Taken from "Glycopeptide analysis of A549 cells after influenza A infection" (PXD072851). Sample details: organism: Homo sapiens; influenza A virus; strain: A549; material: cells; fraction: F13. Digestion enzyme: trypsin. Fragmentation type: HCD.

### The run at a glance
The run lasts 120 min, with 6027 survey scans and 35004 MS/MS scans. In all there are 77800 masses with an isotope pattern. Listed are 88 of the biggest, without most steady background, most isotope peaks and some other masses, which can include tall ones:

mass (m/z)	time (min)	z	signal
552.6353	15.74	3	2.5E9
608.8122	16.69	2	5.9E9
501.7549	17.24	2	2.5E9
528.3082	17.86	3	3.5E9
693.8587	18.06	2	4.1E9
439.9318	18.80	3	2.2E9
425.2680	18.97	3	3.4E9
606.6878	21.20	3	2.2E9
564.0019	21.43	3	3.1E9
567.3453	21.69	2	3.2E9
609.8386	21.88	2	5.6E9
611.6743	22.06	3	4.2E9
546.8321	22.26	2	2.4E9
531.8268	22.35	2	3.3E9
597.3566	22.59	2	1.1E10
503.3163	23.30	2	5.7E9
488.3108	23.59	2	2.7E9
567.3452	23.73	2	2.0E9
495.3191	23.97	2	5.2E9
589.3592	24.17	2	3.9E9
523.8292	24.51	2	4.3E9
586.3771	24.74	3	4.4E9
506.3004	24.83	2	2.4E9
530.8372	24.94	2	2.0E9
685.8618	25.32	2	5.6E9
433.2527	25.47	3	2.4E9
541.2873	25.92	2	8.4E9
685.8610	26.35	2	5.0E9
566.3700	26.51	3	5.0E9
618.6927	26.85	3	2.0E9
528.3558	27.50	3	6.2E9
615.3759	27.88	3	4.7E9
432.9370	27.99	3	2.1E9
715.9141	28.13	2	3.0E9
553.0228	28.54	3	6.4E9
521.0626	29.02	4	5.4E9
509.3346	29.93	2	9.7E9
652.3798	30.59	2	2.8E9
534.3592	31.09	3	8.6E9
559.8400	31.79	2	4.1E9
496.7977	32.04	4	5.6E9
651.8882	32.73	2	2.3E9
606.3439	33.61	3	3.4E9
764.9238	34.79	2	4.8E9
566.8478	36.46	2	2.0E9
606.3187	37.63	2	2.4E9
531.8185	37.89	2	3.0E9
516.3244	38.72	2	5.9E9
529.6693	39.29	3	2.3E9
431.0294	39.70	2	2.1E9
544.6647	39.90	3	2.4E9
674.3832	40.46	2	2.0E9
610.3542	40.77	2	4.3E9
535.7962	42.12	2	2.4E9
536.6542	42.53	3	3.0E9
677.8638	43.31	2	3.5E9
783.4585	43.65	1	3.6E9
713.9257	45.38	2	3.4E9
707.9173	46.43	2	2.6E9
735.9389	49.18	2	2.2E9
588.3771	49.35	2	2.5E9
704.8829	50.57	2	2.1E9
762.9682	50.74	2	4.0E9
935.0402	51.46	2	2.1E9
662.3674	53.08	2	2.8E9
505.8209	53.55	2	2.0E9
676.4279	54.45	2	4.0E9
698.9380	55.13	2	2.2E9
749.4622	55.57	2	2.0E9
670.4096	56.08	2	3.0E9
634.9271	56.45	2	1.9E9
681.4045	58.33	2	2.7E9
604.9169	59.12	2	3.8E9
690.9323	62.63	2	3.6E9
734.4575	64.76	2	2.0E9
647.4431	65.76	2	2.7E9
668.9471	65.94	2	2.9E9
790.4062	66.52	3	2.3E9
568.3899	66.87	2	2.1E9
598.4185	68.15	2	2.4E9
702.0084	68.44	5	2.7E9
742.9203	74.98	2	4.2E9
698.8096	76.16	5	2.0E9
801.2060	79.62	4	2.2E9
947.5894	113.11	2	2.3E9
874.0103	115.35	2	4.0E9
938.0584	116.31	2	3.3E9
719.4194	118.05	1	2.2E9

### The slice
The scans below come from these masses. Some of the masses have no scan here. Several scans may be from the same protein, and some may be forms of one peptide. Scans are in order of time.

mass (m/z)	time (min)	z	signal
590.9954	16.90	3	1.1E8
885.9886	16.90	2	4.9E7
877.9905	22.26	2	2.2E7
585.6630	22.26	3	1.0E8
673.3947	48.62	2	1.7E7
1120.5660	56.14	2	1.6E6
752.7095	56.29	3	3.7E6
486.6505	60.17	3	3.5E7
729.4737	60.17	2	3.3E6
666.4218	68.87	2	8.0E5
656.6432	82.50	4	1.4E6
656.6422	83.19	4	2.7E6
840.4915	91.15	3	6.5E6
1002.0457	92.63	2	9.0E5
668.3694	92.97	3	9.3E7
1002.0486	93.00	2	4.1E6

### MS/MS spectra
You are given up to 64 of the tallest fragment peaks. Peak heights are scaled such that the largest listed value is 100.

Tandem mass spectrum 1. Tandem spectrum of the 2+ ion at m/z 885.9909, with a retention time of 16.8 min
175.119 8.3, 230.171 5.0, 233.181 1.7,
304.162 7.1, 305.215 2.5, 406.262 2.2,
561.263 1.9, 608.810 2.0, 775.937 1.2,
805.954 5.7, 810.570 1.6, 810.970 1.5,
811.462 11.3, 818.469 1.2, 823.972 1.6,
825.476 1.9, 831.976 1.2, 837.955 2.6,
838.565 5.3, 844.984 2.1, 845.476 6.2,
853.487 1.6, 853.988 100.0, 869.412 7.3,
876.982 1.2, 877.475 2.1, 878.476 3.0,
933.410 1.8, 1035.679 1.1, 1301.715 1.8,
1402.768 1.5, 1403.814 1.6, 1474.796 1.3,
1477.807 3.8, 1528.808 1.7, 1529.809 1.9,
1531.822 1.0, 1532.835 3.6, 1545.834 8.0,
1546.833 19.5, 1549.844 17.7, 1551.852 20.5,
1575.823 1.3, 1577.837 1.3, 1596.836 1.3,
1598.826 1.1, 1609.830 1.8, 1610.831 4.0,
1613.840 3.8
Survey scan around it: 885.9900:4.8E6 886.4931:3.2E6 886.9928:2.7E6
Peak assignments: y1 +R at 175.119, y2 +E at 304.162, y4 +QE at 561.263, y7 +PQM[Oxidation] at 933.410, b1 +[TMTpro]-T at 406.262, b2 +K[TMTpro] at 838.565, y7-CH4SO at 869.412, y8-CH4SO at 1301.715, b7-CH4SO at 1403.814, a2 at 810.570, prec-CH4SO²⁺ at 853.988, prec-H2O²⁺ at 876.982, prec-NH3²⁺ at 877.475, cleaved tag at 305.215
Candidate: [TMTpro]-TK[TMTpro]PQM[Oxidation]QEER
Chance of being right: 0.90
Could also be: none
Source protein: U5 small nuclear ribonucleoprotein 200 kDa helicase (SNRNP200, O75643)

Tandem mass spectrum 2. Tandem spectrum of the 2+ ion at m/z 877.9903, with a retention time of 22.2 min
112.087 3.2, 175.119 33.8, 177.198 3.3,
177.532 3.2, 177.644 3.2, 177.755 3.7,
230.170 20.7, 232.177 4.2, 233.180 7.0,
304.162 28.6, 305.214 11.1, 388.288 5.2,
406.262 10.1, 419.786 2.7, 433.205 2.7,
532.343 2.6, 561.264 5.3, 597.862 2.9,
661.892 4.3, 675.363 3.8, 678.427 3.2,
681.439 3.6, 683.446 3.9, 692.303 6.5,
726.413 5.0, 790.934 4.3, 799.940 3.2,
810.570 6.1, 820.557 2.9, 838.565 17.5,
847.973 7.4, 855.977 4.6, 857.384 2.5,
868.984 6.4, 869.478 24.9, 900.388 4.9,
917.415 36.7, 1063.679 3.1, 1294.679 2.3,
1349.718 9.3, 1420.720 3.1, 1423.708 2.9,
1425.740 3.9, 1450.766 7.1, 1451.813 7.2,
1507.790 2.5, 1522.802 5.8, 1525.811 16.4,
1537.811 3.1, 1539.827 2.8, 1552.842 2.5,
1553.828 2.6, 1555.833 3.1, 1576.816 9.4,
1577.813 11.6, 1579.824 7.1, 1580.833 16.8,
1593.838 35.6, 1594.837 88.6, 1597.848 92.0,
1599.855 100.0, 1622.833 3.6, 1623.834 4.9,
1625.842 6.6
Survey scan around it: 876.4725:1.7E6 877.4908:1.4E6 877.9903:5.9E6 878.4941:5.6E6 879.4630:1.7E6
Against scan 1, the neutral mass is about 16.00 Da lighter. Recurring here: that scan's b1, b2, y1, y2 and y4. Moved by the same mass: that scan's y7 to 917.415.
Peak assignments: y1 +R at 175.119, y2 +E at 304.162, y3 +E at 433.205, y4 +Q at 561.264, y5 +M at 692.303, y7 +PQ at 917.415, y8 +K[TMTpro] at 1349.718, y8²⁺ at 675.363, b1 +[TMTpro]-T at 406.262, b2 +K[TMTpro] at 838.565, b4 +PQ at 1063.679, b4²⁺ at 532.343, b5²⁺ +M at 597.862, b6²⁺ +Q at 661.892, b7 +E at 1451.813, b7²⁺ at 726.413, b8²⁺ +E at 790.934, y7-NH3 at 900.388, b2-H2O at 820.557, a2 at 810.570, prec-H2O²⁺ at 868.984, prec-NH3²⁺ at 869.478, imm. R-NH3 at 112.087, cleaved tag at 305.214
Candidate: [TMTpro]-TK[TMTpro]PQMQEER
Chance of being right: 0.99
Could also be: none
Source protein: U5 small nuclear ribonucleoprotein 200 kDa helicase (SNRNP200, O75643)

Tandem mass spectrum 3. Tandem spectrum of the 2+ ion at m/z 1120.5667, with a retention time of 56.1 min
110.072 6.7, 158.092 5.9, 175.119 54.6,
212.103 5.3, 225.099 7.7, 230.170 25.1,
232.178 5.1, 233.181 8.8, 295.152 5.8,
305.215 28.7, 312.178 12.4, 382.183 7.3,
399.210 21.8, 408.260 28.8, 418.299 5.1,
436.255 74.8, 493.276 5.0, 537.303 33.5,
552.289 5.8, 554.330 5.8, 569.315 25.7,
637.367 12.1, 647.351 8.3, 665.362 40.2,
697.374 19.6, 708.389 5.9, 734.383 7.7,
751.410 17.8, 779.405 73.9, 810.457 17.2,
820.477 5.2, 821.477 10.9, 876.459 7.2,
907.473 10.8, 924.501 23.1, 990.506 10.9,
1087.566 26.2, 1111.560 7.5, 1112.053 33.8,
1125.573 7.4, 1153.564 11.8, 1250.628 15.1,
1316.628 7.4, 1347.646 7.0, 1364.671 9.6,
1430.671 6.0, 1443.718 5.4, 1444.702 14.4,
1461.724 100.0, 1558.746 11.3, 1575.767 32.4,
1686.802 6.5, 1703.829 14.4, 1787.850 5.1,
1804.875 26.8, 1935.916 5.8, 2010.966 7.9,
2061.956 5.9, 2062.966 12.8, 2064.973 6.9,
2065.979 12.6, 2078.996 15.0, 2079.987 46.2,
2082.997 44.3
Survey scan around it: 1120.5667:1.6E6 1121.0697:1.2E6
Peak assignments: y1 +R at 175.119, y2 +H at 312.178, y3 +S at 399.210, y5 +GI at 569.315, y6 +Q at 697.374, y7 +L at 810.457, y8 +N at 924.501, y9 +Y at 1087.566, y10 +Y at 1250.628, y11 +N at 1364.671, y12 +P at 1461.724, y13 +N at 1575.767, y14 +Q at 1703.829, y15 +T at 1804.875, b1 +[TMTpro]-M at 436.255, b2 +T at 537.303, b3 +Q at 665.362, b4 +N at 779.405, b5 +P at 876.459, b6 +N at 990.506, b7 +Y at 1153.564, b8 +Y at 1316.628, b9 +N at 1430.671, y1-NH3 at 158.092, y2-NH3 at 295.152, y3-NH3 at 382.183, y5-NH3 at 552.289, y8-NH3 at 907.473, y11-NH3 at 1347.646, y12-H2O at 1443.718, y12-NH3 at 1444.702, y13-NH3 at 1558.746, y14-NH3 at 1686.802, y15-NH3 at 1787.850, b3-H2O at 647.351, a1 at 408.260, a3 at 637.367, a4 at 751.410, a7 at 1125.573, prec-H2O²⁺ at 1111.560, prec-NH3²⁺ at 1112.053, internal NP at 212.103, internal SH at 225.099, imm. H at 110.072, cleaved tag at 305.215
Candidate: [TMTpro]-MTQNPNYYNLQGISHR
Chance of being right: 0.99
Could also be: none
Source protein: U5 small nuclear ribonucleoprotein 200 kDa helicase (SNRNP200, O75643)

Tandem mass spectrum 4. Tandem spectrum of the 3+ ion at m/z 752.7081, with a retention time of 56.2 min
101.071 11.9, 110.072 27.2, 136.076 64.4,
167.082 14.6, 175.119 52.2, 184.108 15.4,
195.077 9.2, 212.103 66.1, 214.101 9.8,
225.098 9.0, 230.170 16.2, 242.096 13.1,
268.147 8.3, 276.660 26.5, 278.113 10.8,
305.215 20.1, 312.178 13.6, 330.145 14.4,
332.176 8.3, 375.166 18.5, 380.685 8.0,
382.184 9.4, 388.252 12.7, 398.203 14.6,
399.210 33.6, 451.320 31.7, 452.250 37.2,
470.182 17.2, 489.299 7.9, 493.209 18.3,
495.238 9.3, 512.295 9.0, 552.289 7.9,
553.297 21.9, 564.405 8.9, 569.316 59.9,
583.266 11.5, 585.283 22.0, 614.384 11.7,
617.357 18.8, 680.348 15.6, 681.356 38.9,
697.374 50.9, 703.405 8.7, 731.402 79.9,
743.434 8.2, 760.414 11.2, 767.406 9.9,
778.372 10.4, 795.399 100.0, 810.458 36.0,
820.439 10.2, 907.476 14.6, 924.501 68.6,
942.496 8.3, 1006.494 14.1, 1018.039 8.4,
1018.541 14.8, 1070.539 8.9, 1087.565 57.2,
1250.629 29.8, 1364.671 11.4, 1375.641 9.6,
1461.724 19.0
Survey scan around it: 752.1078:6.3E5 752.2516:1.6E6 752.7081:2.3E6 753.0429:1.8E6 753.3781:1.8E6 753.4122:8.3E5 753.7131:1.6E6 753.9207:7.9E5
Relative to scan 3, the neutral mass is about 15.98 Da heavier. Shared peaks include that scan's y5, y6, y7, y8, y9, y10, y11 and y12. Moved by the same mass: scan 3's b1 to 452.250, b2 to 553.297, b3 to 681.356, b4 to 795.399, b6 to 1006.494.
Peak assignments: y1 +R at 175.119, y2 +H at 312.178, y3 +S at 399.210, y4 +I at 512.295, y5 +G at 569.316, y6 +Q at 697.374, y7 +L at 810.458, y8 +N at 924.501, y9 +Y at 1087.565, y10 +Y at 1250.629, y11 +N at 1364.671, y12 +P at 1461.724, b1 +[TMTpro]-M[Oxidation] at 452.250, b2 +T at 553.297, b3 +Q at 681.356, b4 +N at 795.399, b6 +PN at 1006.494, y3-NH3 at 382.184, y5-NH3 at 552.289, y6-NH3 at 680.348, y8-NH3 at 907.476, y9-NH3 at 1070.539, b2-CH4SO at 489.299, b3-CH4SO at 617.357, b4-CH4SO at 731.402, b4-NH3 at 778.372, b6-CH4SO at 942.496, a4 at 767.406, internal NP-CO at 184.108, internal NP at 212.103, internal SH at 225.098, internal NY at 278.113, internal PNY at 375.166, imm. Q at 101.071, imm. H at 110.072, imm. Y at 136.076, cleaved tag at 305.215
Candidate: [TMTpro]-M[Oxidation]TQNPNYYNLQGISHR
Chance of being right: 0.99
Could also be: none
Source protein: U5 small nuclear ribonucleoprotein 200 kDa helicase (SNRNP200, O75643)

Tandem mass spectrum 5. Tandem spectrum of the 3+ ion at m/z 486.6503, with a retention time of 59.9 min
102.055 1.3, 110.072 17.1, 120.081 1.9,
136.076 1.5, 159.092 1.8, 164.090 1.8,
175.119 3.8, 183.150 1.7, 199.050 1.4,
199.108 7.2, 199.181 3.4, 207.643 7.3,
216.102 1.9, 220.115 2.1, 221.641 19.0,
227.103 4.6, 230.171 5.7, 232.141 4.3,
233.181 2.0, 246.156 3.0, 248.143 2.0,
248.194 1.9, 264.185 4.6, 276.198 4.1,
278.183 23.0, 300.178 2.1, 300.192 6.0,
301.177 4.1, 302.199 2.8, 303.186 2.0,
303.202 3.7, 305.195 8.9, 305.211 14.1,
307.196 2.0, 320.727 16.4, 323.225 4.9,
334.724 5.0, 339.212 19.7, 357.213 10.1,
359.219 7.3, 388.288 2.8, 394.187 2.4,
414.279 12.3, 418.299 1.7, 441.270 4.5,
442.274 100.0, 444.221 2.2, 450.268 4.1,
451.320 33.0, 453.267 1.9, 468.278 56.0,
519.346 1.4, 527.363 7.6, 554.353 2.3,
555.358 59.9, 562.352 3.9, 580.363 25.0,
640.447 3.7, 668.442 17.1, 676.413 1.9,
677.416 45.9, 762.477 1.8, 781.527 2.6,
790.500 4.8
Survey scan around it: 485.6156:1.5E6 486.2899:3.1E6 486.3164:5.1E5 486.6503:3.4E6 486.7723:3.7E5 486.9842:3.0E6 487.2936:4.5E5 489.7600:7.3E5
Peak assignments: y1 +K[TMTpro] at 451.320, y2 +E at 580.363, y3 +P at 677.416, y3²⁺ at 339.212, y4 +L at 790.500, b1 +[TMTpro]-H at 442.274, b1²⁺ at 221.641, b2 +L at 555.358, b2²⁺ at 278.183, b3 +I at 668.442, b3²⁺ at 334.724, b4 +L at 781.527, y2-H2O at 562.352, a1 at 414.279, a2 at 527.363, a3 at 640.447, internal PE-CO at 199.108, internal PE at 227.103, imm. E at 102.055, imm. H at 110.072
Candidate: [TMTpro]-HLILPEK[TMTpro]
Chance of being right: 0.99
Could also be: none
Source protein: U5 small nuclear ribonucleoprotein 200 kDa helicase (SNRNP200, O75643)

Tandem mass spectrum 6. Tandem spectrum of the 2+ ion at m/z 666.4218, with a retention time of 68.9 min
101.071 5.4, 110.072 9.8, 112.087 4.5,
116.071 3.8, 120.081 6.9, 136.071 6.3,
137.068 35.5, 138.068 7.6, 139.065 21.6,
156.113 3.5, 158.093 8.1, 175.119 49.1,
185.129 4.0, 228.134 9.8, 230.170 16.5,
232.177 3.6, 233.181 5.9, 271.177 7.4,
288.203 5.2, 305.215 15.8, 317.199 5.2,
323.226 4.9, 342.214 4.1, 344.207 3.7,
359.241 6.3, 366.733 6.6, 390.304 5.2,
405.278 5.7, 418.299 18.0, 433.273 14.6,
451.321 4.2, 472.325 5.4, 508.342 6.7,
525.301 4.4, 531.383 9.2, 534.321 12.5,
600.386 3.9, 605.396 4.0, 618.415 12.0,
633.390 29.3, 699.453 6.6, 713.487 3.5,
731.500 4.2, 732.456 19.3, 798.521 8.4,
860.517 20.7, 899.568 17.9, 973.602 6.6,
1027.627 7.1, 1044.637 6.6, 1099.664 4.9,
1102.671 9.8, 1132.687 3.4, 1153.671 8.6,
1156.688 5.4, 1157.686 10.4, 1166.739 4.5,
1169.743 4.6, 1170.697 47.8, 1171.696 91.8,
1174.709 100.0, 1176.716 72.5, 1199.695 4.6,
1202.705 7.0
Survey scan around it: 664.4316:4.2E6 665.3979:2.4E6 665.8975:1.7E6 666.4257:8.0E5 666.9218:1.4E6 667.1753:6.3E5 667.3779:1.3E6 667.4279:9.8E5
Peak assignments: y1 +R at 175.119, y2 +L at 288.203, y3 +A at 359.241, y4 +L at 472.325, y5 +Q at 600.386, y6 +V at 699.453, y7 +V at 798.521, y8 +T at 899.568, b1 +[TMTpro]-Q at 433.273, b2 +T at 534.321, b3 +V at 633.390, b4 +V at 732.456, b5 +Q at 860.517, b6 +L at 973.602, b7 +A at 1044.637, y1-NH3 at 158.093, y2-NH3 at 271.177, y3-NH3 at 342.214, a1 at 405.278, a3 at 605.396, imm. Q at 101.071, imm. R-NH3 at 112.087, cleaved tag at 305.215
Candidate: [TMTpro]-QTVVQLALR
Chance of being right: 0.99
Could also be: none
Source protein: Putative pre-mRNA-splicing factor ATP-dependent RNA helicase DHX32 (DHX32, Q7L7V1)

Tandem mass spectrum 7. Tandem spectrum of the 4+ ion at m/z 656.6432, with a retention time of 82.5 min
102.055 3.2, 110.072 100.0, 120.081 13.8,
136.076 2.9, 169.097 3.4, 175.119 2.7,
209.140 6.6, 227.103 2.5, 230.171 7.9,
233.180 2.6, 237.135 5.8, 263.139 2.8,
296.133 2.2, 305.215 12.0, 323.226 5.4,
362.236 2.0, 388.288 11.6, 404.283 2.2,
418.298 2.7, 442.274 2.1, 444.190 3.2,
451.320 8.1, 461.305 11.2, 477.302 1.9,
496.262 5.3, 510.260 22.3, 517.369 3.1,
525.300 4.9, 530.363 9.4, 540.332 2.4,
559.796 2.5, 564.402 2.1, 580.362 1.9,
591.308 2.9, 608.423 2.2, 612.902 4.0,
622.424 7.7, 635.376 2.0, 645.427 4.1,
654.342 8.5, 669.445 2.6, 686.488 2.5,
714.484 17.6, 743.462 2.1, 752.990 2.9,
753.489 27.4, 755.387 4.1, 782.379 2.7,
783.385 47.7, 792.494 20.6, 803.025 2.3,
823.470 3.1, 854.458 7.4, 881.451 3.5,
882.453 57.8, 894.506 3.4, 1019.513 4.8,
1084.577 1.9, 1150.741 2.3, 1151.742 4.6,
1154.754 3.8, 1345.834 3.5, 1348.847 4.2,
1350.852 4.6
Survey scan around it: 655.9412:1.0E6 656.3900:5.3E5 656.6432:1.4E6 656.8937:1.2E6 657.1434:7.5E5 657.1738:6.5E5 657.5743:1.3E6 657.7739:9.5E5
Peak assignments: y2 +PF at 263.139, y4 +PK[TMTpro] at 792.494, y5²⁺ +K[TMTpro] at 612.902, y6²⁺ +L at 669.445, y8²⁺ +PA at 753.489, y9²⁺ +V at 803.025, b1 +[TMTpro]-G at 362.236, b2 +Y at 525.300, b3 +E at 654.342, b4 +E at 783.385, b5 +V at 882.453, b6 +H at 1019.513, b6²⁺ at 510.260, b7²⁺ +V at 559.796, a4 at 755.387, a5 at 854.458, internal PA at 169.097, internal VH-CO at 209.140, internal VH at 237.135, internal K[TMTpro]P at 530.363, internal PALK[TMTpro] at 714.484, imm. E at 102.055, imm. H at 110.072, imm. F at 120.081, imm. Y at 136.076, cleaved tag at 305.215
Candidate: [TMTpro]-GYEEVHVPALK[TMTpro]PK[TMTpro]PF
Chance of being right: 0.99
Could also be: none
Source protein: U5 small nuclear ribonucleoprotein 200 kDa helicase (SNRNP200, O75643)

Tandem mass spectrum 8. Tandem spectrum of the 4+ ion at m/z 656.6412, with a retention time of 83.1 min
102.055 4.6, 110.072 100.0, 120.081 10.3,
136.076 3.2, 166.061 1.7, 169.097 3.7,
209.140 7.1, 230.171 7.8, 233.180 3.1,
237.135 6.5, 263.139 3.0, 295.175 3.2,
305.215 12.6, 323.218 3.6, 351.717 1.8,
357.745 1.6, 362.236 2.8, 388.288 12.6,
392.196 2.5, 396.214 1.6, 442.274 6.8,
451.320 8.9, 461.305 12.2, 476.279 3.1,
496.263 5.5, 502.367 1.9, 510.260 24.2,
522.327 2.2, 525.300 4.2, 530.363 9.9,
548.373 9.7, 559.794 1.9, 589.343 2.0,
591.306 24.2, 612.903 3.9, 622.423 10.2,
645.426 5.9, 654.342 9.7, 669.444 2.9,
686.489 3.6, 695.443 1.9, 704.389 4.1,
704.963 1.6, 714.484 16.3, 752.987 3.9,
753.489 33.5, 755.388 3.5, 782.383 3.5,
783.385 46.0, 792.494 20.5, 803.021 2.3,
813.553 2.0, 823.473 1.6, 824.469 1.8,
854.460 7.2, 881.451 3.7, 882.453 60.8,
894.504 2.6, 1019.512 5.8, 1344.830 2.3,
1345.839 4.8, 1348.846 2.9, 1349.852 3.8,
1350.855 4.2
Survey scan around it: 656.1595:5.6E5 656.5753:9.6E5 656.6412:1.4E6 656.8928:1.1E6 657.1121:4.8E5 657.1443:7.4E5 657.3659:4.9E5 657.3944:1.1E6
Same precursor as scan 7. The peaks in common include scan 7's b6²⁺, b7²⁺, y2, y4, y5²⁺, y6²⁺, y8²⁺ and y9²⁺.
Peak assignments: y2 +PF at 263.139, y3 +K[TMTpro] at 695.443, y4 +P at 792.494, y5²⁺ +K[TMTpro] at 612.903, y6²⁺ +L at 669.444, y7²⁺ +A at 704.963, y8²⁺ +P at 753.489, y9²⁺ +V at 803.021, b1 +[TMTpro]-G at 362.236, b2 +Y at 525.300, b3 +E at 654.342, b4 +E at 783.385, b5 +V at 882.453, b6 +H at 1019.512, b6²⁺ at 510.260, b7²⁺ +V at 559.794, a4 at 755.388, a5 at 854.460, internal PA at 169.097, internal VH-CO at 209.140, internal VH at 237.135, internal K[TMTpro]P-CO at 502.367, internal K[TMTpro]P at 530.363, internal PALK[TMTpro] at 714.484, imm. E at 102.055, imm. H at 110.072, imm. F at 120.081, imm. Y at 136.076, cleaved tag at 305.215
Candidate: [TMTpro]-GYEEVHVPALK[TMTpro]PK[TMTpro]PF
Chance of being right: 0.99
Could also be: none
Source protein: U5 small nuclear ribonucleoprotein 200 kDa helicase (SNRNP200, O75643)

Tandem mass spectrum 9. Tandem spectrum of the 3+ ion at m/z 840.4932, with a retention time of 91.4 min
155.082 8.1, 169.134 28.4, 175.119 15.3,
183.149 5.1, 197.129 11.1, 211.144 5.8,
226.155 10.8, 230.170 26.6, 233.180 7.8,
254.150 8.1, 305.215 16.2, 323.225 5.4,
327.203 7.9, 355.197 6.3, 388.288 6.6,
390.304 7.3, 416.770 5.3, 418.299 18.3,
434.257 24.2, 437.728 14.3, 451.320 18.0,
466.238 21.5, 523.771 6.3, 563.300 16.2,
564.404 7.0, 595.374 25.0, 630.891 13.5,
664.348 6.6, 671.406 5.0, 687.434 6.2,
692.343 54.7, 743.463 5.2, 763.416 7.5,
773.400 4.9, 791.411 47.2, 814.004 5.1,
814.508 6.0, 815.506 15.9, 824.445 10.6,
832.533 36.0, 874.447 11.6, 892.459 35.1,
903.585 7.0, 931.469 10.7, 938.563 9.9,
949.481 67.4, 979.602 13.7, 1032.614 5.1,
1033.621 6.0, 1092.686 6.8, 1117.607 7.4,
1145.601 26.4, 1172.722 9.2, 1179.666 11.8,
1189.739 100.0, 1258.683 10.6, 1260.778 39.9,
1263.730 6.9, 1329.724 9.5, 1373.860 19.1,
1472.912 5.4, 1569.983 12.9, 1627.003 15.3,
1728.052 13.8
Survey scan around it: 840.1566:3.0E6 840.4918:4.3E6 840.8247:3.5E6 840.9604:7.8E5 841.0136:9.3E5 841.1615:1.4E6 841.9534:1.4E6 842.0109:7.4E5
Peak assignments: y1 +R at 175.119, y4 +PQK[TMTpro] at 832.533, y4²⁺ at 416.770, y5 +F at 979.602, y6 +L at 1092.686, y7 +P at 1189.739, y7²⁺ at 595.374, y8 +A at 1260.778, y8²⁺ at 630.891, y9 +I at 1373.860, y9²⁺ at 687.434, y11 +PV at 1569.983, y12 +G at 1627.003, y12²⁺ at 814.004, y13 +T at 1728.052, b1 +[TMTpro]-E at 434.257, b2 +E at 563.300, b3 +E at 692.343, b4 +V at 791.411, b5 +T at 892.459, b6 +G at 949.481, b8 +PV at 1145.601, b9 +I at 1258.683, b10 +A at 1329.724, y4-NH3 at 815.506, y7-NH3 at 1172.722, b4-H2O at 773.400, b5-H2O at 874.447, b6-H2O at 931.469, a3 at 664.348, a4 at 763.416, a8 at 1117.607, internal GP at 155.082, internal PV-CO at 169.134, internal PL-CO at 183.149, internal PV at 197.129, internal PL at 211.144, internal GPV at 254.150, internal VTGP at 355.197, cleaved tag at 305.215, y12²⁺ isotope at 814.508
Candidate: [TMTpro]-EEEVTGPVIAPLFPQK[TMTpro]R isolated at M+1
Chance of being right: 0.99
Could also be: none
Source protein: U5 small nuclear ribonucleoprotein 200 kDa helicase (SNRNP200, O75643)

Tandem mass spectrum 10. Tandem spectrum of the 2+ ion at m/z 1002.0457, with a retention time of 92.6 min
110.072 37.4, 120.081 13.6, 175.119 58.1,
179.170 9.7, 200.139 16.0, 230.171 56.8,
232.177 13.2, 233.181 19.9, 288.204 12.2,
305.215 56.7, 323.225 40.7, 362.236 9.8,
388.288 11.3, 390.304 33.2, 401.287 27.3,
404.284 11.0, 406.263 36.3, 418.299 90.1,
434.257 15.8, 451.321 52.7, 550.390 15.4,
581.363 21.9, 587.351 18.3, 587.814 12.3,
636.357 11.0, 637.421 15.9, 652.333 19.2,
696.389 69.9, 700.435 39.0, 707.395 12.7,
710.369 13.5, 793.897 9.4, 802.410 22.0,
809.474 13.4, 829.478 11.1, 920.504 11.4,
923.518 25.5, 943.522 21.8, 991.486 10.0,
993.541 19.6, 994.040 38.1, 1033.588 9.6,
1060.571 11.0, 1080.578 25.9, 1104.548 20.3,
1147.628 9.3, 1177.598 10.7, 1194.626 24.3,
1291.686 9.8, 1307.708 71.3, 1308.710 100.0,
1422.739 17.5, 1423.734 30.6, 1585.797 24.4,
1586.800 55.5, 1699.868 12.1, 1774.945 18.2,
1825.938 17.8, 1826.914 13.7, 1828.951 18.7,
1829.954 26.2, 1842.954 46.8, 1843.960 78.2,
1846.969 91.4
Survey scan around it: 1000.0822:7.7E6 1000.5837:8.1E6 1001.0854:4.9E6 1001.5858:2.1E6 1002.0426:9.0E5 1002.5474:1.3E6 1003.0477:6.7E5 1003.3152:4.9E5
Peak assignments: y1 +R at 175.119, y2 +I at 288.204, y3 +L at 401.287, y5 +GE at 587.351, y6 +I at 700.435, y7 +E at 829.478, y8 +N at 943.522, y9 +H at 1080.578, y10 +N at 1194.626, y11 +L at 1307.708, y12 +D at 1422.739, y13 +Y at 1585.797, b1 +[TMTpro]-L at 418.299, b2 +Y at 581.363, b3 +D at 696.389, b4 +L at 809.474, b5 +N at 923.518, b6 +H at 1060.571, b7²⁺ +N at 587.814, b8²⁺ +E at 652.333, y10-NH3 at 1177.598, a1 at 390.304, prec-NH3²⁺ at 993.541, imm. H at 110.072, cleaved tag at 305.215, prec-NH3²⁺ isotope at 994.040, y11 isotope at 1308.710
Candidate: [TMTpro]-LYDLNHNEIGELIR
Chance of being right: 0.99
Could also be: none
Source protein: U5 small nuclear ribonucleoprotein 200 kDa helicase (SNRNP200, O75643)

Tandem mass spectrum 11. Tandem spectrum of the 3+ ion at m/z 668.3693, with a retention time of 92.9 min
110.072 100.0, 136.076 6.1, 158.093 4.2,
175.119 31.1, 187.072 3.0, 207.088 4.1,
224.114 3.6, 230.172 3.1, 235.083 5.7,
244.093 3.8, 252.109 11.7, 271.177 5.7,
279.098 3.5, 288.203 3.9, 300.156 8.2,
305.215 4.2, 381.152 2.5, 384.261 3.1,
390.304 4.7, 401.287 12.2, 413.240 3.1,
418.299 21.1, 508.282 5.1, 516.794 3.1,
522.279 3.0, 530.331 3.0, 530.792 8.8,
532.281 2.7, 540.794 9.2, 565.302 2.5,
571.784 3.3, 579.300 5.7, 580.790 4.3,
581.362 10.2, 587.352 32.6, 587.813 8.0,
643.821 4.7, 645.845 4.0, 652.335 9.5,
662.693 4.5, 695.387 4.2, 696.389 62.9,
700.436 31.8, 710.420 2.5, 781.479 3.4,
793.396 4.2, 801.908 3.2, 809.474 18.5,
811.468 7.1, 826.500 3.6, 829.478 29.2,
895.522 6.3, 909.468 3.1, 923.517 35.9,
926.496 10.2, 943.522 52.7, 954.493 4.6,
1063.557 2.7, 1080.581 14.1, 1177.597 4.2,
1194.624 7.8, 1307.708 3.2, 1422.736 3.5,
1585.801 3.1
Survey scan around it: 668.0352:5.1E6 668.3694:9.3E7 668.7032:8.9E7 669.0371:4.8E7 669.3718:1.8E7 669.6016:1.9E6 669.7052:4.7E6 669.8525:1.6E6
Same neutral mass as scan 10, in a different charge state and at about the same time. The peaks in common include that scan's y6, y7, y8, y9, y10, y11, y12 and y13.
Peak assignments: y1 +R at 175.119, y2 +I at 288.203, y3 +L at 401.287, y4 +E at 530.331, y5 +G at 587.352, y6 +I at 700.436, y7 +E at 829.478, y8 +N at 943.522, y9 +H at 1080.581, y9²⁺ at 540.794, y10 +N at 1194.624, y11 +L at 1307.708, y12 +D at 1422.736, y13 +Y at 1585.801, y13²⁺ at 793.396, b1 +[TMTpro]-L at 418.299, b2 +Y at 581.362, b3 +D at 696.389, b4 +L at 809.474, b5 +N at 923.517, b6²⁺ +H at 530.792, b7²⁺ +N at 587.813, b8²⁺ +E at 652.335, b11²⁺ +IGE at 801.908, y1-NH3 at 158.093, y2-NH3 at 271.177, y3-NH3 at 384.261, y7-H2O at 811.468, y8-NH3 at 926.496, y9-NH3 at 1063.557, y9-NH3²⁺ at 532.281, y10-NH3 at 1177.597, y11-NH3²⁺ at 645.845, b6-NH3²⁺ at 522.279, b7-NH3²⁺ at 579.300, b8-NH3²⁺ at 643.821, a1 at 390.304, a4 at 781.479, a5 at 895.522, prec-NH3³⁺ at 662.693, internal GE at 187.072, internal NH-CO at 224.114, internal NE at 244.093, internal NH at 252.109, internal YD at 279.098, internal EIG at 300.156, internal HNE at 381.152, internal IGEL at 413.240, imm. H at 110.072, imm. Y at 136.076, cleaved tag at 305.215
Candidate: [TMTpro]-LYDLNHNEIGELIR
Chance of being right: 0.99
Could also be: none
Source protein: U5 small nuclear ribonucleoprotein 200 kDa helicase (SNRNP200, O75643)

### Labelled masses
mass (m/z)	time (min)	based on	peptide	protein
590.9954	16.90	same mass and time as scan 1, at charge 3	[TMTpro]-TK[TMTpro]PQM[Oxidation]QEER	SNRNP200
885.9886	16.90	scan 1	[TMTpro]-TK[TMTpro]PQM[Oxidation]QEER	SNRNP200
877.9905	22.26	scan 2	[TMTpro]-TK[TMTpro]PQMQEER	SNRNP200
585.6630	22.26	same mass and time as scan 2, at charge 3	[TMTpro]-TK[TMTpro]PQMQEER	SNRNP200
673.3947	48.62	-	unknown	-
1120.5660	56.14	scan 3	[TMTpro]-MTQNPNYYNLQGISHR	SNRNP200
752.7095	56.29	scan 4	[TMTpro]-M[Oxidation]TQNPNYYNLQGISHR	SNRNP200
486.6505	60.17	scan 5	[TMTpro]-HLILPEK[TMTpro]	SNRNP200
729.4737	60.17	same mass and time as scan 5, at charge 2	[TMTpro]-HLILPEK[TMTpro]	SNRNP200
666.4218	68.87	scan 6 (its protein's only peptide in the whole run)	[TMTpro]-QTVVQLALR	DHX32 (rests on one peptide)
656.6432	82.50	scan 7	[TMTpro]-GYEEVHVPALK[TMTpro]PK[TMTpro]PF	SNRNP200
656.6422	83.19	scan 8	[TMTpro]-GYEEVHVPALK[TMTpro]PK[TMTpro]PF	SNRNP200
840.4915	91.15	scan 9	[TMTpro]-EEEVTGPVIAPLFPQK[TMTpro]R isolated at M+1	SNRNP200
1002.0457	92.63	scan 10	[TMTpro]-LYDLNHNEIGELIR	SNRNP200
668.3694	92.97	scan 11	[TMTpro]-LYDLNHNEIGELIR	SNRNP200
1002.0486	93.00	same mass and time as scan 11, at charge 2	[TMTpro]-LYDLNHNEIGELIR	SNRNP200

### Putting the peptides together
- Scans 1, 2, 3, 4, 5, 7, 8, 9, 10 and 11: 6 peptides of U5 small nuclear ribonucleoprotein 200 kDa helicase (SNRNP200, O75643). These scans cover residues 59-67, 441-455, 1153-1166, 1288-1294, 1764-1779 and 2044-2060 of its 2136 residues.